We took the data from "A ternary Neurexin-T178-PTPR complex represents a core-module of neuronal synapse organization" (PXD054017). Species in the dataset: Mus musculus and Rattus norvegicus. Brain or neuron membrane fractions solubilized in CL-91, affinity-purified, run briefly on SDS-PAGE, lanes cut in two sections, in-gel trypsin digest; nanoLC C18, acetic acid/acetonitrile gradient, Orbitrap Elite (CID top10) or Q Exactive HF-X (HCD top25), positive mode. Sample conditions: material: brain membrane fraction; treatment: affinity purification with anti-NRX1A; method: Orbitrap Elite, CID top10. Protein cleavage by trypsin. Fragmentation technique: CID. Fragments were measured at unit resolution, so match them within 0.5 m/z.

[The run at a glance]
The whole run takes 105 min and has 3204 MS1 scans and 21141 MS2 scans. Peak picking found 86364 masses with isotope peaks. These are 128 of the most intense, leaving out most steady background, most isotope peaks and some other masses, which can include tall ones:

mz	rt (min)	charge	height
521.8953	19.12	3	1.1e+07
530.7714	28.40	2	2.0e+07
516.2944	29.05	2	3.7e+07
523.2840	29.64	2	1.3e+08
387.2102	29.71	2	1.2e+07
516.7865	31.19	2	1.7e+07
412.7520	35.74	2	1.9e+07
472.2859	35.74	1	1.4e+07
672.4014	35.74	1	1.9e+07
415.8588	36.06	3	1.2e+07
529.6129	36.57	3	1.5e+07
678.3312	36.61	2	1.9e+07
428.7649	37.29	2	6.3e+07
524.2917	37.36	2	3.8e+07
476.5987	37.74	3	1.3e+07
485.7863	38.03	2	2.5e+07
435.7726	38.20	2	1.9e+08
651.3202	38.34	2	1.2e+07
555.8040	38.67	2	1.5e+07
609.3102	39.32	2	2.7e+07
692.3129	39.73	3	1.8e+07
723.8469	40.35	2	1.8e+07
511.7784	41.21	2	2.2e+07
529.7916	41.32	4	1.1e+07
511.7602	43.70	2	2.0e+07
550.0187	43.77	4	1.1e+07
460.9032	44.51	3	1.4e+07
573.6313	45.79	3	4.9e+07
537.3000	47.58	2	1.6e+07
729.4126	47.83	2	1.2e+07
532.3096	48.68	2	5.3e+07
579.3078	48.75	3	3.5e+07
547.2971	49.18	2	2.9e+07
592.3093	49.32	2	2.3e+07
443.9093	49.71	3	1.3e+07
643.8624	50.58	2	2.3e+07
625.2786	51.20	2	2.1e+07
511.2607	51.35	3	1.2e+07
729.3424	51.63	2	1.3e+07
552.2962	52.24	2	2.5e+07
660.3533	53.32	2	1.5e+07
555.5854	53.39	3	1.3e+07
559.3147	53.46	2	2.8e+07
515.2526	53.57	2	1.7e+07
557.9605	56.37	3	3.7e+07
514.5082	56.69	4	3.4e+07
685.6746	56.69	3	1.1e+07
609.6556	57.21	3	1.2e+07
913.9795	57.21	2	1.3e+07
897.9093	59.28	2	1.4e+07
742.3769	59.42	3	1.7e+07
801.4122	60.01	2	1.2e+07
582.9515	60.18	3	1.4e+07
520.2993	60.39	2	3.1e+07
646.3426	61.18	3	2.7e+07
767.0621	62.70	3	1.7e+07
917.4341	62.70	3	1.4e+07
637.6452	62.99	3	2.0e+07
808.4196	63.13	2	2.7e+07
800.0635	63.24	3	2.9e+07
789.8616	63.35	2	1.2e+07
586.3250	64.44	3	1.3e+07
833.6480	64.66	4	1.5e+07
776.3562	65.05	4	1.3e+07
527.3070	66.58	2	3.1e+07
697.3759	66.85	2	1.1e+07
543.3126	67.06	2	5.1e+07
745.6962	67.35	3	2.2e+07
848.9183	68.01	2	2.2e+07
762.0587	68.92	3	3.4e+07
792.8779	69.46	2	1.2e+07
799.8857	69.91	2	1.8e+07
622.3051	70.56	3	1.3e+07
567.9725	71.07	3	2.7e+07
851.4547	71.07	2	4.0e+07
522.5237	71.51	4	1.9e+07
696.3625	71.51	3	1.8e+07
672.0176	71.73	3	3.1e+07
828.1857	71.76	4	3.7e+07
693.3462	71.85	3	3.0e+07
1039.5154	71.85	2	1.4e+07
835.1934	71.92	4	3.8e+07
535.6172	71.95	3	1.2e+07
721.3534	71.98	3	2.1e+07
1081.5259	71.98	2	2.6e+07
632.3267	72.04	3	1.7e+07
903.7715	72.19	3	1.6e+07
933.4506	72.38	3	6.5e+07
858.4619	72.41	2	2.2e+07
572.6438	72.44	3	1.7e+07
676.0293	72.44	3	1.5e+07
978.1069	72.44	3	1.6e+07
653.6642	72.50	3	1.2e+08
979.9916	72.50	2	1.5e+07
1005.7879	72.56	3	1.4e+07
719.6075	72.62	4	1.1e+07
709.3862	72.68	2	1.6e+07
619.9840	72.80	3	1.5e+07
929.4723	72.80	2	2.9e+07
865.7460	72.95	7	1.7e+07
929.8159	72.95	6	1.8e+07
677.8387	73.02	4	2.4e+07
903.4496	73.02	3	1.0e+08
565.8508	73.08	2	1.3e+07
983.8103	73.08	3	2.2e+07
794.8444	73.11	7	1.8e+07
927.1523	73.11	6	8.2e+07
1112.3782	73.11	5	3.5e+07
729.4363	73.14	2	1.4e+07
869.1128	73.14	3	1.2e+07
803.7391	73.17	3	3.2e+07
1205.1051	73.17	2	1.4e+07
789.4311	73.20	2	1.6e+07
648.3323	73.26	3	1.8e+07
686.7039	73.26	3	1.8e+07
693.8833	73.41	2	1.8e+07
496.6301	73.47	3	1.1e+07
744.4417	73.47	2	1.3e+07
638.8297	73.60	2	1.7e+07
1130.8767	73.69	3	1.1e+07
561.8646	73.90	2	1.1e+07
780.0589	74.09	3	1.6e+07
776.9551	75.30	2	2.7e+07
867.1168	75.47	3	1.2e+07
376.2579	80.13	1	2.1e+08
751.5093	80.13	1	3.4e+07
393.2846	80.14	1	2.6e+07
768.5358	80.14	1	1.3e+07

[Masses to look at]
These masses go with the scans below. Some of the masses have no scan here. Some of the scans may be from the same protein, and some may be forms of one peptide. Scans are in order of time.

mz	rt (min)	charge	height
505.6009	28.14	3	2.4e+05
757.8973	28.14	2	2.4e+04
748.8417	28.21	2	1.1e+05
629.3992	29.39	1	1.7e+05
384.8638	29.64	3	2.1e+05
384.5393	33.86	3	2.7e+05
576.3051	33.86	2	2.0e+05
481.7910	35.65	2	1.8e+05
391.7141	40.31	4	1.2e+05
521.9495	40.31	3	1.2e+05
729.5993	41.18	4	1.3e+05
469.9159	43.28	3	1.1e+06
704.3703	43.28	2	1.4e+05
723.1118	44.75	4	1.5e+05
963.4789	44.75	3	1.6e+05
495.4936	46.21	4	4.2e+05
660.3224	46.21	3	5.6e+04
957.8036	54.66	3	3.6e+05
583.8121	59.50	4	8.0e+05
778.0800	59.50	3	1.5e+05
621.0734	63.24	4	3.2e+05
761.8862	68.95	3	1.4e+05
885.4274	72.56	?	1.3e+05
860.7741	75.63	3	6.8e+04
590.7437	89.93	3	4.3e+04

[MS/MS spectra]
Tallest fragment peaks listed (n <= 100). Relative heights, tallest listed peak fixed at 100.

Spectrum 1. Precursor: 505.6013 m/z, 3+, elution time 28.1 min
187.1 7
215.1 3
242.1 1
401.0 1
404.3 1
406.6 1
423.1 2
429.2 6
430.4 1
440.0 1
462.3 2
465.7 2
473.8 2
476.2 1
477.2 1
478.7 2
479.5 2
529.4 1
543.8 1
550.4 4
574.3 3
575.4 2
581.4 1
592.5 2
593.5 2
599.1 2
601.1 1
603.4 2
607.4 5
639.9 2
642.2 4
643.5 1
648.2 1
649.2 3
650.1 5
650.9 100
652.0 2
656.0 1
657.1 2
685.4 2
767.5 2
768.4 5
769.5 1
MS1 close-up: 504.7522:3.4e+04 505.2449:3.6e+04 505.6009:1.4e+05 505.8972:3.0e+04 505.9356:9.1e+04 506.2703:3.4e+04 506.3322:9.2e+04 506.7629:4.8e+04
Interpretation: TLDLGTGEARQTPR [0.90]
Source protein: RCG45912, isoform CRA_b (Sapcd2, F7EPX4, Rattus norvegicus)
Assigned peaks: 429.2 y7++; 593.5 y11++; 650.9 y12++; 215.1 b2

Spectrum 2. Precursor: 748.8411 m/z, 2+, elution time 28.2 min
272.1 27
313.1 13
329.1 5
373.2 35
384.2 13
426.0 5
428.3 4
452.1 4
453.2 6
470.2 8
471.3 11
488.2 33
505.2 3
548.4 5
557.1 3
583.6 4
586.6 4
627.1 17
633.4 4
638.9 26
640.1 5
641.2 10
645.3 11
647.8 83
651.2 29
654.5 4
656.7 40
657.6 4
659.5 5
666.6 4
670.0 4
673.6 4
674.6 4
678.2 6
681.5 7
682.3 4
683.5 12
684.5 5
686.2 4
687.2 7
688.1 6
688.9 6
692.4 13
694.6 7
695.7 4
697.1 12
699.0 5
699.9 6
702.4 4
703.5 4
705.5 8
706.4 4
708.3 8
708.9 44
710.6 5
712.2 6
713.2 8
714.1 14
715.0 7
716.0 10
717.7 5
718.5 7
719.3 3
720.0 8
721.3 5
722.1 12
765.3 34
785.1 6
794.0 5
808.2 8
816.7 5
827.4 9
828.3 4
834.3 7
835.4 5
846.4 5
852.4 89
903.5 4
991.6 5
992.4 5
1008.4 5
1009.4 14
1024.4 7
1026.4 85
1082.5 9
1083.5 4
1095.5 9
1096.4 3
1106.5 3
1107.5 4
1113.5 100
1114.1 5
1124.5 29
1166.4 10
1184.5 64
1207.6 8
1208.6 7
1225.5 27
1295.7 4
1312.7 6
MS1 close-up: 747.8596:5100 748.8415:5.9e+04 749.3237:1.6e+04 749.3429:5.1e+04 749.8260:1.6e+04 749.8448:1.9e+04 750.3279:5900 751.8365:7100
Interpretation: LAQASC(pam)SNYDTPR [0.90]
Source protein: Protein shisa-7 (Shisa7, Q8C3Q5)
Assigned peaks: 272.1 y2; 373.2 y3; 488.2 y4; 651.2 y5; 765.3 y6; 852.4 y7; 1026.4 y8; 1113.5 y9; 1184.5 y10; 656.7 y11++; 692.4 y12++; 313.1 b3; 384.2 b4; 471.3 b5; 645.3 b6; 846.4 b8; 1009.4 b9; 1124.5 b10; 1225.5 b11; 470.2 y4-H2O; 834.3 y7-H2O; 1008.4 y8-H2O; 1095.5 y9-H2O; 1166.4 y10-H2O; 647.8 y11-H2O++; 683.5 y12-H2O++; 453.2 b5-H2O; 1106.5 b10-H2O; 1107.5 b10-NH3

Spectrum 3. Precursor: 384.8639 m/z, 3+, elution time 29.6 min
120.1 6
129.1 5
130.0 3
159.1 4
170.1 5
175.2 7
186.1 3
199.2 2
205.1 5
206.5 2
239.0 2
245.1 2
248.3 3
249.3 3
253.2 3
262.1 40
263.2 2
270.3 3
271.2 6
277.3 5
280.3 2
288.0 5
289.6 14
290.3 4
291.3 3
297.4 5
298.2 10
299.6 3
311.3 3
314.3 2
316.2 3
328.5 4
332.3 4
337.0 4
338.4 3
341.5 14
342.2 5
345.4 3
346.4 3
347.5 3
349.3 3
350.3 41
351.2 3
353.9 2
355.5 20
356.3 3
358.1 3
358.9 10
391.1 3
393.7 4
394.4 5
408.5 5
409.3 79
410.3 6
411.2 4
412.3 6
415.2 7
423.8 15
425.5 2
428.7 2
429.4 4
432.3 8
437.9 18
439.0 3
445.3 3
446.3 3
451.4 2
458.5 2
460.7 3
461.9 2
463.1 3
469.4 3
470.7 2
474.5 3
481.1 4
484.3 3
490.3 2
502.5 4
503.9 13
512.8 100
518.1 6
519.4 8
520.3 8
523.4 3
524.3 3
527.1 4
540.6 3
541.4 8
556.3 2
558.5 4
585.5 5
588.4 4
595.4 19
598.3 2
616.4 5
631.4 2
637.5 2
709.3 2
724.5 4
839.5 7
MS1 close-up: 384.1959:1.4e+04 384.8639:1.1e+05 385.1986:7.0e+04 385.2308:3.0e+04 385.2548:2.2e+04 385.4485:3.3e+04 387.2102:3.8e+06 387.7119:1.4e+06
Interpretation: KGKDEWFSR [0.99]
Source protein: Catenin delta-1 (Ctnnd1, P30999)
Assigned peaks: 175.2 y1; 262.1 y2; 409.3 y3; 595.4 y4; 724.5 y5; 839.5 y6; 512.8 y8++; 186.1 b2; 314.3 b3; 429.4 b4; 503.9 y8-H2O++; 298.2 y4++ or b7+++; 159.1 imm. W; 410.3 y3 13C

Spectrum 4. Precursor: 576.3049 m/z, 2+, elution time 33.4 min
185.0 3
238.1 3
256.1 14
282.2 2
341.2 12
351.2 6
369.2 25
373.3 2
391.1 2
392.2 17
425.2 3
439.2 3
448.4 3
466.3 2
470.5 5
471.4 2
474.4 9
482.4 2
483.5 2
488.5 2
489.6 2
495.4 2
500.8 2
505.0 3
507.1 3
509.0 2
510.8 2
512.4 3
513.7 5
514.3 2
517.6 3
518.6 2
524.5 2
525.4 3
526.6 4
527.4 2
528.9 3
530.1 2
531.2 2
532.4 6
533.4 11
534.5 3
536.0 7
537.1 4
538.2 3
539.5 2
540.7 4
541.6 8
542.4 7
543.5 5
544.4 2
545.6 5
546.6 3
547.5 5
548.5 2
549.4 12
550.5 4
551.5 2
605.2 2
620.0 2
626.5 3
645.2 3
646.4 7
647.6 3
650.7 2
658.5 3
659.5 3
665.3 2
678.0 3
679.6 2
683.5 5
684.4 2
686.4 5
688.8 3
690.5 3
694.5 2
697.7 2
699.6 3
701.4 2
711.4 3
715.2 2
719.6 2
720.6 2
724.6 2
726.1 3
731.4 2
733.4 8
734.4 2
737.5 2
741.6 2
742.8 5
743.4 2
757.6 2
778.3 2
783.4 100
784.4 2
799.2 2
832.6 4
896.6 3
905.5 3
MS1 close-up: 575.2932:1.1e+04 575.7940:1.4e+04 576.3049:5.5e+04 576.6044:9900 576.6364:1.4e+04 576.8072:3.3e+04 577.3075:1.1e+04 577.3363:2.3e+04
Interpretation: SPALPPDPTTR [0.98]
Source protein: Protein shisa-7 (Shisa7, Q8C3Q5)
Assigned peaks: 474.4 y4; 686.4 y6; 783.4 y7; 392.2 y7++; 896.6 y8; 185.0 b2; 256.1 b3; 369.2 b4; 238.1 b3-H2O; 351.2 b4-H2O; 341.2 a4; 784.4 y7 13C

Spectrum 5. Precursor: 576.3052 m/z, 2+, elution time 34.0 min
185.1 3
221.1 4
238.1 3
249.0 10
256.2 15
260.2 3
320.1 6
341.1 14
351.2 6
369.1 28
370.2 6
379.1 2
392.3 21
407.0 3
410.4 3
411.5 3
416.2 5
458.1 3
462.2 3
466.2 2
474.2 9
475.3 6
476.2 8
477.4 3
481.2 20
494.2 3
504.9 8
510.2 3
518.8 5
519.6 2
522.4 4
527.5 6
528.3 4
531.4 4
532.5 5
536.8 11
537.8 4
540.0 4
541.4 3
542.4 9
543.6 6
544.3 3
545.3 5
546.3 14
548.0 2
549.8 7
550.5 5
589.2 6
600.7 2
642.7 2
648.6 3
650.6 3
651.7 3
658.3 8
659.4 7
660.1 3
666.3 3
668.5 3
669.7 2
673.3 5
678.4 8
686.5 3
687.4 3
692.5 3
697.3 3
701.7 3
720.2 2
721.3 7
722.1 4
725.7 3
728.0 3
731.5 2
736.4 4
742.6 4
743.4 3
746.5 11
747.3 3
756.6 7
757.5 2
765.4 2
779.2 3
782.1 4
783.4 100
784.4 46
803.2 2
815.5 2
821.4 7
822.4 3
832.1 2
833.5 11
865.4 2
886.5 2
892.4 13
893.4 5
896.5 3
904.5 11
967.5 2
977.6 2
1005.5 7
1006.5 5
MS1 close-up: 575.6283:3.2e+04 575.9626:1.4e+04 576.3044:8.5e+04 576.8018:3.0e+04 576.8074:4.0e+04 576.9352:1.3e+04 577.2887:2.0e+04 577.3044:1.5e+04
Same precursor as scan 4. The peaks in common include scan 4's b2, b3, b4, y4, y7, y7++ and y8.
Interpretation: SPALPPDPTTR [0.99]
Source protein: Protein shisa-7 (Shisa7, Q8C3Q5)
Assigned peaks: 474.2 y4; 589.2 y5; 783.4 y7; 392.3 y7++; 896.5 y8; 967.5 y9; 185.1 b2; 256.2 b3; 369.1 b4; 466.2 b5; 678.4 b7; 977.6 b10; 765.4 y7-H2O; 238.1 b3-H2O; 351.2 b4-H2O; 545.3 b6-H2O; 546.3 b6-NH3; 341.1 a4; 370.2 b4 13C; 784.4 y7 13C

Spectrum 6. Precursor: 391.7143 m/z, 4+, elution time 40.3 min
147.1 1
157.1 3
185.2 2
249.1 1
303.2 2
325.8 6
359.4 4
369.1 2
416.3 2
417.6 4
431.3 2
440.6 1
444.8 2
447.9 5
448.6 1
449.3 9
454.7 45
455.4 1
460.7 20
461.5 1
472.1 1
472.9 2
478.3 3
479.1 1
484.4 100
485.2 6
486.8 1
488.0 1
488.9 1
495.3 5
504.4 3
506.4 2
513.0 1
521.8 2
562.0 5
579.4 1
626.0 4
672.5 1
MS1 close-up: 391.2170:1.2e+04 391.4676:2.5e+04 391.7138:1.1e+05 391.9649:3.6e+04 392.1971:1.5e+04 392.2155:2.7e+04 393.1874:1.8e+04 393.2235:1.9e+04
Interpretation: LAEKDLDEAYLKR [0.99]
Source protein: Protein shisa-7 (Shisa7, Q8C3Q5)
Assigned peaks: 325.8 y5++; 447.9 y7++; 504.4 y8++; 562.0 y9++; 626.0 y10++; 460.7 y11+++; 185.2 b2; 495.3 y8-H2O++; 454.7 y11-H2O+++; 484.4 y12+++ or b9-H2O++

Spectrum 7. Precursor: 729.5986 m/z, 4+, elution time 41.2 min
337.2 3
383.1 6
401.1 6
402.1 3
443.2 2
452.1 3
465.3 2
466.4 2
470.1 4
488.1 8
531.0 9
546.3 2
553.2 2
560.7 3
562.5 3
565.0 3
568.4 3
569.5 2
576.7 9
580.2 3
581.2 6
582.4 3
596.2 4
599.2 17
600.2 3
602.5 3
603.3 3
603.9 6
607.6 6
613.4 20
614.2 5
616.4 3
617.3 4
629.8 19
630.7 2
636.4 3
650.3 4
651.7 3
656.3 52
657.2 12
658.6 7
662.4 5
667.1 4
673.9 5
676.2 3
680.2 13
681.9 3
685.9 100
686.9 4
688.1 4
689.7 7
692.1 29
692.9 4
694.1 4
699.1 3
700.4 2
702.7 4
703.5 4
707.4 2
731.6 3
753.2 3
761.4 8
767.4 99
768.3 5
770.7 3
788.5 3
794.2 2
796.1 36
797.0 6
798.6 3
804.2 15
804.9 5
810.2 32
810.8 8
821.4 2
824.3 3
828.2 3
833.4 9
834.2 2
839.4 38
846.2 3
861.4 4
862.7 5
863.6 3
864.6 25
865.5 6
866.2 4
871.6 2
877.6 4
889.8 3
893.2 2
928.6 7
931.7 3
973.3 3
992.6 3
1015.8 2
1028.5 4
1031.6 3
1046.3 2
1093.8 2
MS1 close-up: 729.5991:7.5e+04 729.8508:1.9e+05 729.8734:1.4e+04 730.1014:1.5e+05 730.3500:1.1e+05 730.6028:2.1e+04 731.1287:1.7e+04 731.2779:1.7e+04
Interpretation: (pyro)-QSSDSELMAQQHHAASTGLASAAGPARPR [0.99]
Source protein: SH3 and multiple ankyrin repeat domains protein 3 (Shank3, Q4ACU6)
Assigned peaks: 656.3 y14++; 692.1 y15++; 796.1 y17++; 864.6 y18++; 576.7 y18+++; 685.9 y21+++; 810.2 y24+++; 839.4 y25+++; 401.1 b4; 488.1 b5; 617.3 b6; 861.4 b8; 804.2 y24-H2O+++; 599.2 b6-H2O; 531.0 y17+++ or b10++; 767.4 b14++ or y23+++

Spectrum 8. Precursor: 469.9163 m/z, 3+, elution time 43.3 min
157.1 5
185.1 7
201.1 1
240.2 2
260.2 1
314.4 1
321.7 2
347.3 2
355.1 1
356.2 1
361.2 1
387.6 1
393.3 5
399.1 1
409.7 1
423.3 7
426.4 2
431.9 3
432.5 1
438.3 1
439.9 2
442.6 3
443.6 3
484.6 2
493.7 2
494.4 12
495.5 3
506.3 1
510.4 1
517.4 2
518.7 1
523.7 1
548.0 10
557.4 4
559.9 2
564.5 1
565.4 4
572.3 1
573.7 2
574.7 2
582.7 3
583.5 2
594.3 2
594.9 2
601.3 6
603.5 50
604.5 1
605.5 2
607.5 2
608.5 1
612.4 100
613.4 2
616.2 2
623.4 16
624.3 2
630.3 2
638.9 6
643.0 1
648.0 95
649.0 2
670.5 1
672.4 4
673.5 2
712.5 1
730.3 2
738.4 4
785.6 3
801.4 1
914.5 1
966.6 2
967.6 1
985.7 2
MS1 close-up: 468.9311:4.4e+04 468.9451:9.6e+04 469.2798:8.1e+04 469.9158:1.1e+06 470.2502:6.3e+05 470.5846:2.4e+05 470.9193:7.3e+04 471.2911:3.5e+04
Interpretation: LAEKDLDEAYLK [0.99]
Source protein: Protein shisa-7 (Shisa7, Q8C3Q5)
Assigned peaks: 423.3 y3; 494.4 y4; 623.4 y5; 738.4 y6; 966.6 y8; 548.0 y9++; 612.4 y10++; 648.0 y11++; 185.1 b2; 557.4 b5; 785.6 b7; 393.3 b7++; 985.7 b9; 603.5 y10-H2O++; 638.9 y11-H2O++; 157.1 a2; 495.5 y4 13C; 624.3 y5 13C; 967.6 y8 13C

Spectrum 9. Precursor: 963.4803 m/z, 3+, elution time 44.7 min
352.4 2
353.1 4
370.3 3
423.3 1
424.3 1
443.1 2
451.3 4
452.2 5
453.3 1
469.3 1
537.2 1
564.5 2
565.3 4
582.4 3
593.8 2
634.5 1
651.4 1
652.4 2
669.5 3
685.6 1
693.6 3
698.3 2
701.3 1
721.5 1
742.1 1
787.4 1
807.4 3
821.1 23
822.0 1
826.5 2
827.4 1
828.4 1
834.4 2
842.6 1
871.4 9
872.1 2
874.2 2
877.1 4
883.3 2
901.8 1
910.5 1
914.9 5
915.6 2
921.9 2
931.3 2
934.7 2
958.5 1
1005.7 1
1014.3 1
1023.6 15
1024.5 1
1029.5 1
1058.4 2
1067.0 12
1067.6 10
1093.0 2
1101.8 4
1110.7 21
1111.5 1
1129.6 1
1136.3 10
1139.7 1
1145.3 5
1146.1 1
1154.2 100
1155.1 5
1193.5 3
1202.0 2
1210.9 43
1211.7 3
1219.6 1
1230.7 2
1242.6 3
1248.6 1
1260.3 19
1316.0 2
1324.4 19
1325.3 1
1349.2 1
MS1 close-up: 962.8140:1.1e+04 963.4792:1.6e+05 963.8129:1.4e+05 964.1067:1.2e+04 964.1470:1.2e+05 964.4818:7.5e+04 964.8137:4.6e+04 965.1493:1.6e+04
Interpretation: QLQVISSSC(cam)GSTPSASLGRGGGGSASGPGLR [0.99]
Source protein: F-box protein 41 (Fbxo41, A0A0G2K9A9, Rattus norvegicus)
Assigned peaks: 693.6 y16++; 821.1 y19++; 871.4 y20++; 1023.6 y23++; 1067.0 y24++; 1110.7 y25++; 1154.2 y26++; 1210.9 y27++; 1260.3 y28++; 1324.4 y29++; 883.3 y29+++; 370.3 b3; 582.4 b5; 669.5 b6; 934.7 y22-H2O++; 353.1 b3-NH3; 451.3 b4-H2O; 452.2 b4-NH3; 826.5 b8-NH3; 453.3 b4-NH3 13C; 827.4 b8-NH3 13C

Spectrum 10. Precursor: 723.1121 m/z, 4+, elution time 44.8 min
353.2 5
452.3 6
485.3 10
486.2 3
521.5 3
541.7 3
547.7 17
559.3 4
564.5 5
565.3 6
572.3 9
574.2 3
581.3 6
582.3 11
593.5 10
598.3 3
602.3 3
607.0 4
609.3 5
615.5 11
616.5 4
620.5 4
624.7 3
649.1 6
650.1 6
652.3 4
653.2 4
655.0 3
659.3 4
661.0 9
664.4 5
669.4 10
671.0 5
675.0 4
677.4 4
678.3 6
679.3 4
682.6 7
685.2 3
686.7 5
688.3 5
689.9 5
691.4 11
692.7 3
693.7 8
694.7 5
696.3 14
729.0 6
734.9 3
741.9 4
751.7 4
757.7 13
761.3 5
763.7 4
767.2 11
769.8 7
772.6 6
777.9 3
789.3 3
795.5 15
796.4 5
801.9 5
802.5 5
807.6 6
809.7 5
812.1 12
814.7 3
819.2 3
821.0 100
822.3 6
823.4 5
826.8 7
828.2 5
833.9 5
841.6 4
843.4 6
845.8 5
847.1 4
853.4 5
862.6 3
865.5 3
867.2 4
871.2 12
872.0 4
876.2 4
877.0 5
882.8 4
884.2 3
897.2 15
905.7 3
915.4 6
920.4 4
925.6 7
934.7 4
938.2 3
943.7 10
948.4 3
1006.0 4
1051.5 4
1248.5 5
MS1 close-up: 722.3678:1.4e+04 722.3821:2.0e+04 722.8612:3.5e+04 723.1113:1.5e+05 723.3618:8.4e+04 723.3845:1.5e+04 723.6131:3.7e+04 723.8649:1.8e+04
Interpretation: QLQVISSSC(cam)GSTPSASLGRGGGGSASGPGLR selected as M+1 [0.99]
Source protein: F-box protein 41 (Fbxo41, A0A0G2K9A9, Rattus norvegicus)
Assigned peaks: 593.5 y14++; 821.0 y19++; 547.7 y19+++; 871.2 y20++; 943.7 y22++; 582.3 b5; 669.4 b6; 1248.5 b12; 812.1 y19-H2O++

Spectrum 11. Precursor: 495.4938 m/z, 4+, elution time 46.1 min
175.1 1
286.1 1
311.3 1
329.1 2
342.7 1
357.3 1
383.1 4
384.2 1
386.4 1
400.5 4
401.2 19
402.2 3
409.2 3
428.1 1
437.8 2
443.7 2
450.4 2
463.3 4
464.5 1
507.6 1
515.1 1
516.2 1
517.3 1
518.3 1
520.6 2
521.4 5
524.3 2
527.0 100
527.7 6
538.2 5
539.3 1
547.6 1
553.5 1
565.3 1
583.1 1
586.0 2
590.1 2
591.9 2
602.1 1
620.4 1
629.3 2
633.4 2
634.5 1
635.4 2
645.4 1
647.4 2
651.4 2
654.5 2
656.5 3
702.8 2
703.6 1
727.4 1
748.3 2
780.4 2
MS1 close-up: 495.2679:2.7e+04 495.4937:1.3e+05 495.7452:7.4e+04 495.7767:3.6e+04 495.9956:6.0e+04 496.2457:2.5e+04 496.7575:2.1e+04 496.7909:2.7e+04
Interpretation: GEAGAVGAPGSAGASGPGGLPGER [0.90]
Source protein: Collagen alpha-2(I) chain (Col1a2, Q01149)
Assigned peaks: 463.3 b12++; 527.0 b14++

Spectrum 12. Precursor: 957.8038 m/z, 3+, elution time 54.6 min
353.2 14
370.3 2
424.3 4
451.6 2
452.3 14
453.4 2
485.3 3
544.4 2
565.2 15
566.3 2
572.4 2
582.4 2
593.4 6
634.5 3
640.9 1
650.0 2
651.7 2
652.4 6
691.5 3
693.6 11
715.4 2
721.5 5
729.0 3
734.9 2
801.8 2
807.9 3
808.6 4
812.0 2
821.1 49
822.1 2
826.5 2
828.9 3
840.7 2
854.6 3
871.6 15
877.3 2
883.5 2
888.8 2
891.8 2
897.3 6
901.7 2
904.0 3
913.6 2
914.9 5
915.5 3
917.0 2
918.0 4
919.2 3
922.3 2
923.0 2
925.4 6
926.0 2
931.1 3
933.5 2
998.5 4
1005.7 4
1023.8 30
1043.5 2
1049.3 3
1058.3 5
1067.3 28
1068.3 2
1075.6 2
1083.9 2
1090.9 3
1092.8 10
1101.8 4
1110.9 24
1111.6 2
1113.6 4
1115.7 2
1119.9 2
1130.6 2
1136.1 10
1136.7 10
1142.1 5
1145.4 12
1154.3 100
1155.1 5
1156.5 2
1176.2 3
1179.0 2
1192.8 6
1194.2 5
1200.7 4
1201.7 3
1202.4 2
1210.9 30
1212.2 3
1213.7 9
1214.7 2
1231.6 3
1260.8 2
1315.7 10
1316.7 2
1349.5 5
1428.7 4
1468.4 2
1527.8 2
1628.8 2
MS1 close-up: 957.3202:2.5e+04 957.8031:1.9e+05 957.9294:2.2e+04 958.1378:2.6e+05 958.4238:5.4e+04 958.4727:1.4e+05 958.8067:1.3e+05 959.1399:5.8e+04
Against scan 9, this peptide measures about 17.03 Da lighter. The peaks in common include scan 9's y16++, y19++, y20++, y23++, y24++, y25++, y26++ and y27++. Moved by the same mass: that scan's b3 to 353.2, b5 to 565.2, b6 to 652.4.
Interpretation: (pyro)-QLQVISSSC(cam)GSTPSASLGRGGGGSASGPGLR [0.99]
Source protein: F-box protein 41 (Fbxo41, A0A0G2K9A9, Rattus norvegicus)
Assigned peaks: 915.5 y11; 593.4 y14++; 693.6 y16++; 729.0 y17++; 821.1 y19++; 871.6 y20++; 1023.8 y23++; 1067.3 y24++; 1110.9 y25++; 1154.3 y26++; 1210.9 y27++; 353.2 b3; 452.3 b4; 565.2 b5; 652.4 b6; 1043.5 b10; 1231.6 b12; 721.5 b7-H2O; 1113.6 b11-NH3; 1213.7 b12-H2O; 1145.4 y26-H2O++ or y26-NH3++; 453.4 b4 13C; 566.3 b5 13C; 1214.7 b12-H2O 13C

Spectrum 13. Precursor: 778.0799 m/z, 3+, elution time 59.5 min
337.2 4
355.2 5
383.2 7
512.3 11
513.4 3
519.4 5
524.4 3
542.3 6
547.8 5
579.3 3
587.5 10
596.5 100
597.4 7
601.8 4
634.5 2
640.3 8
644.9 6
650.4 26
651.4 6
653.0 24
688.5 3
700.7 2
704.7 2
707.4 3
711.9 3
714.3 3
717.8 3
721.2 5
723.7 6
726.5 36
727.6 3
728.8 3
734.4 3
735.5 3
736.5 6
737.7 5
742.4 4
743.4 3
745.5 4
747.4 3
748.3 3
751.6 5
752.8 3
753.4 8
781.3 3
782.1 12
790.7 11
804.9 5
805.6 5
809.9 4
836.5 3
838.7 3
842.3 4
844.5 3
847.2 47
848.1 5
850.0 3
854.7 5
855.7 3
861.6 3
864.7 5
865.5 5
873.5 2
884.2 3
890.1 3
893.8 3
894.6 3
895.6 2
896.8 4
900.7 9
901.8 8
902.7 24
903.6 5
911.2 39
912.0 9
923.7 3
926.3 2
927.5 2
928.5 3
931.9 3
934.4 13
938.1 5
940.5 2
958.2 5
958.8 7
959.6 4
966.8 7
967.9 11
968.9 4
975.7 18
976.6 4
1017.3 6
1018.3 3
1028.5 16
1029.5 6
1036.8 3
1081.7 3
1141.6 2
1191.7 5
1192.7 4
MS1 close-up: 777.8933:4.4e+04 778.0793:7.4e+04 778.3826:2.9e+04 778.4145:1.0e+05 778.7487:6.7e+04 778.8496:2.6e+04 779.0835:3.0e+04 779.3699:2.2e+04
Interpretation: (pyro)-QGTLEQLQFIPGHHLPQHLR [0.99]
Source protein: Protein shisa-7 (Shisa7, Q8C3Q5)
Assigned peaks: 650.4 y5; 900.7 y7; 1191.7 y10; 596.5 y10++; 653.0 y11++; 726.5 y12++; 790.7 y13++; 847.2 y14++; 911.2 y15++; 975.7 y16++; 383.2 b4; 512.3 b5; 640.3 b6; 753.4 b7; 1028.5 b9; 1141.6 b10; 782.1 y13-NH3++; 902.7 y15-NH3++; 513.4 b5 13C; 651.4 y5 13C; 1029.5 b9 13C; 1192.7 y10 13C

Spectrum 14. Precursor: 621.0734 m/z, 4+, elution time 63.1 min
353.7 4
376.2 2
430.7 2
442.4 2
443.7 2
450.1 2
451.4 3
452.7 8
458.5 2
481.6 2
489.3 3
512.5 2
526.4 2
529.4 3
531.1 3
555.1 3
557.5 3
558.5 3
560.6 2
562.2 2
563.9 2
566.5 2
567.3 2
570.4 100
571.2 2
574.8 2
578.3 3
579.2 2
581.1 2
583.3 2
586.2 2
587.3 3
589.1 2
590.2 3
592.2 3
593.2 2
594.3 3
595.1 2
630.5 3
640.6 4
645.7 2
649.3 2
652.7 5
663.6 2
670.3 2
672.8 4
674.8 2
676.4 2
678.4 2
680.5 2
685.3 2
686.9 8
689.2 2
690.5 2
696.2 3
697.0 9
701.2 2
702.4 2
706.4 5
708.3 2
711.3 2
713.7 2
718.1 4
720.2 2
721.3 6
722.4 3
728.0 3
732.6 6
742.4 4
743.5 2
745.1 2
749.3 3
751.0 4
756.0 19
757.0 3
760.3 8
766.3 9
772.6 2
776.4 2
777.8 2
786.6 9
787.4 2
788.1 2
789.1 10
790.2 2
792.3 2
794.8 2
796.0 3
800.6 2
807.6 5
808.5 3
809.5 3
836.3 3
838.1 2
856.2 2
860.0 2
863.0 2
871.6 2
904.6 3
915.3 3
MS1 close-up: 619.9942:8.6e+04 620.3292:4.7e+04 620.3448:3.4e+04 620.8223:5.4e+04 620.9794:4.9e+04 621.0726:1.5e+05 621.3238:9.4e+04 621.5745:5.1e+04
Interpretation: none found

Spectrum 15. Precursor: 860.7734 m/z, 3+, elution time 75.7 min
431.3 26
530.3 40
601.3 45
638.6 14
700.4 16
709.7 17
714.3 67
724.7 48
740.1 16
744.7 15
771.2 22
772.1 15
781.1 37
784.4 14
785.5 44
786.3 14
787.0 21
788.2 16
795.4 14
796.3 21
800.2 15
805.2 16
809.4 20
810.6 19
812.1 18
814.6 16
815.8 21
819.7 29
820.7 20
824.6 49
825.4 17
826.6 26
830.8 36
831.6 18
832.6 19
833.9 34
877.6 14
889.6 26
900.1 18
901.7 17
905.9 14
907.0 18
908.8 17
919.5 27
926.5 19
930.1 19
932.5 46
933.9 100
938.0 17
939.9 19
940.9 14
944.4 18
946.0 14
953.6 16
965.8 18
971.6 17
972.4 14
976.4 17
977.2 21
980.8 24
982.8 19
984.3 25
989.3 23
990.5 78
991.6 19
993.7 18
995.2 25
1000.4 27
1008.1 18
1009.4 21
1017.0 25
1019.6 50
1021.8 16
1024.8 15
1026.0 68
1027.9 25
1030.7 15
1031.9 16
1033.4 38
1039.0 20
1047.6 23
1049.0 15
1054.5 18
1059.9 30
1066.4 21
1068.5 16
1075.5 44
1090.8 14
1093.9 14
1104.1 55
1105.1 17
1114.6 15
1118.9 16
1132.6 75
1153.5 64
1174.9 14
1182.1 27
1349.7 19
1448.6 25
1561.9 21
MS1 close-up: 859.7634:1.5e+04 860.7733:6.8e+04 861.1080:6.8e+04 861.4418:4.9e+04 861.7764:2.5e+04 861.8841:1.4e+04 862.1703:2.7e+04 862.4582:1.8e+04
Interpretation: GGEGPGGSTAYVVC(cam)GVISFALAVGVGAK [0.99]
Source protein: Protein shisa-7 (Shisa7, Q8C3Q5)
Assigned peaks: 431.3 y5; 530.3 y6; 601.3 y7; 714.3 y8; 785.5 y9; 932.5 y10; 1019.6 y11; 1132.6 y12; 700.4 b9; 771.2 b10; 1033.4 b12; 1448.6 b16; 781.1 b17++; 933.9 b20++; 990.5 b21++; 1026.0 b22++; 1075.5 b23++; 1104.1 b24++; 1153.5 b25++; 1182.1 b26++; 724.7 b16++ or y15++; 1114.6 b13-H2O or y12-H2O; 786.3 y9 13C

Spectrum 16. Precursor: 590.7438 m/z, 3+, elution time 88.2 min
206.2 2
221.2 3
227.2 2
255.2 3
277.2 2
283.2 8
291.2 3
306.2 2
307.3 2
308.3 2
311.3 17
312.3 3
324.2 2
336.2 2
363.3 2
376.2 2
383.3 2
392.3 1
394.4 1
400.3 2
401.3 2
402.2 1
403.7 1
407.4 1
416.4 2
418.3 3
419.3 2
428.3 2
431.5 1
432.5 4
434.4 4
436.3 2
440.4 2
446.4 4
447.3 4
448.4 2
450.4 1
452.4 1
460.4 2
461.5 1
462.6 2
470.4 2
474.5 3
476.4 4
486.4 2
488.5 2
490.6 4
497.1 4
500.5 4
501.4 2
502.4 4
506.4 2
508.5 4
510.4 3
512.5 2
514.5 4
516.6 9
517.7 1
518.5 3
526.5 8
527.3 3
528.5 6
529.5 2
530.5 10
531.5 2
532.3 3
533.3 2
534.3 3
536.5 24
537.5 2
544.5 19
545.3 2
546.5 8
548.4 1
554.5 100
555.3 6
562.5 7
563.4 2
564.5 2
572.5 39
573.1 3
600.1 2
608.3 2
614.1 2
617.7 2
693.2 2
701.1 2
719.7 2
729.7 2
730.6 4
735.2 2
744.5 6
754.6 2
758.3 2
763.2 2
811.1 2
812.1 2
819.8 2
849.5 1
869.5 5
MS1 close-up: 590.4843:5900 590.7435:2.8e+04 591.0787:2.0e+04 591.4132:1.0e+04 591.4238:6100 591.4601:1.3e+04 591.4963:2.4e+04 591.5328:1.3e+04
Interpretation: unassigned

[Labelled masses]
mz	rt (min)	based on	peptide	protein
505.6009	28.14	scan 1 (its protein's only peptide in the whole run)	TLDLGTGEARQTPR	Sapcd2 (rests on one peptide)
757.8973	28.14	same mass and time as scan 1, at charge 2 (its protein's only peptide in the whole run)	TLDLGTGEARQTPR	Sapcd2 (rests on one peptide)
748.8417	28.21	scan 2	LAQASC(pam)SNYDTPR	Shisa7
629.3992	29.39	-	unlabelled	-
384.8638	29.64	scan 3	KGKDEWFSR	Ctnnd1
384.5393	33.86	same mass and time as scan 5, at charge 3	SPALPPDPTTR	Shisa7
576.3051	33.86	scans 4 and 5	SPALPPDPTTR	Shisa7
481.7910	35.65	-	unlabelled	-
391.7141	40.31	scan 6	LAEKDLDEAYLKR	Shisa7
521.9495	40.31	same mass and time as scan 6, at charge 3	LAEKDLDEAYLKR	Shisa7
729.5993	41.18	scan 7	(pyro)-QSSDSELMAQQHHAASTGLASAAGPARPR	Shank3
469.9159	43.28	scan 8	LAEKDLDEAYLK	Shisa7
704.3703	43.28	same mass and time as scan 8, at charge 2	LAEKDLDEAYLK	Shisa7
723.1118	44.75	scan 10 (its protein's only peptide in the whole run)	QLQVISSSC(cam)GSTPSASLGRGGGGSASGPGLR selected as M+1	Fbxo41 (rests on one peptide)
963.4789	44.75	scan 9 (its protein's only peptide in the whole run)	QLQVISSSC(cam)GSTPSASLGRGGGGSASGPGLR	Fbxo41 (rests on one peptide)
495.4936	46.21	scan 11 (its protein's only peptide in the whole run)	GEAGAVGAPGSAGASGPGGLPGER	Col1a2 (rests on one peptide)
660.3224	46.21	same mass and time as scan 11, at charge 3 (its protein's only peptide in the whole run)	GEAGAVGAPGSAGASGPGGLPGER	Col1a2 (rests on one peptide)
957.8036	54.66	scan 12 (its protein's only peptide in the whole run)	(pyro)-QLQVISSSC(cam)GSTPSASLGRGGGGSASGPGLR	Fbxo41 (rests on one peptide)
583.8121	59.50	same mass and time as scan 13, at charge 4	(pyro)-QGTLEQLQFIPGHHLPQHLR	Shisa7
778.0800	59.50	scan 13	(pyro)-QGTLEQLQFIPGHHLPQHLR	Shisa7
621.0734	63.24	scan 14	unlabelled	-
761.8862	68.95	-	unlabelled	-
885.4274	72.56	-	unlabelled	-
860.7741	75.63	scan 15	GGEGPGGSTAYVVC(cam)GVISFALAVGVGAK	Shisa7
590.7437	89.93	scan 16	unlabelled	-

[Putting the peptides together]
- Scans 2, 4, 5, 6, 8, 13 and 15: 6 peptides of Protein shisa-7 (Shisa7, Q8C3Q5). These scans cover residues 126-138, 180-207, 345-357, 455-465 and 530-549 of its 558 residues.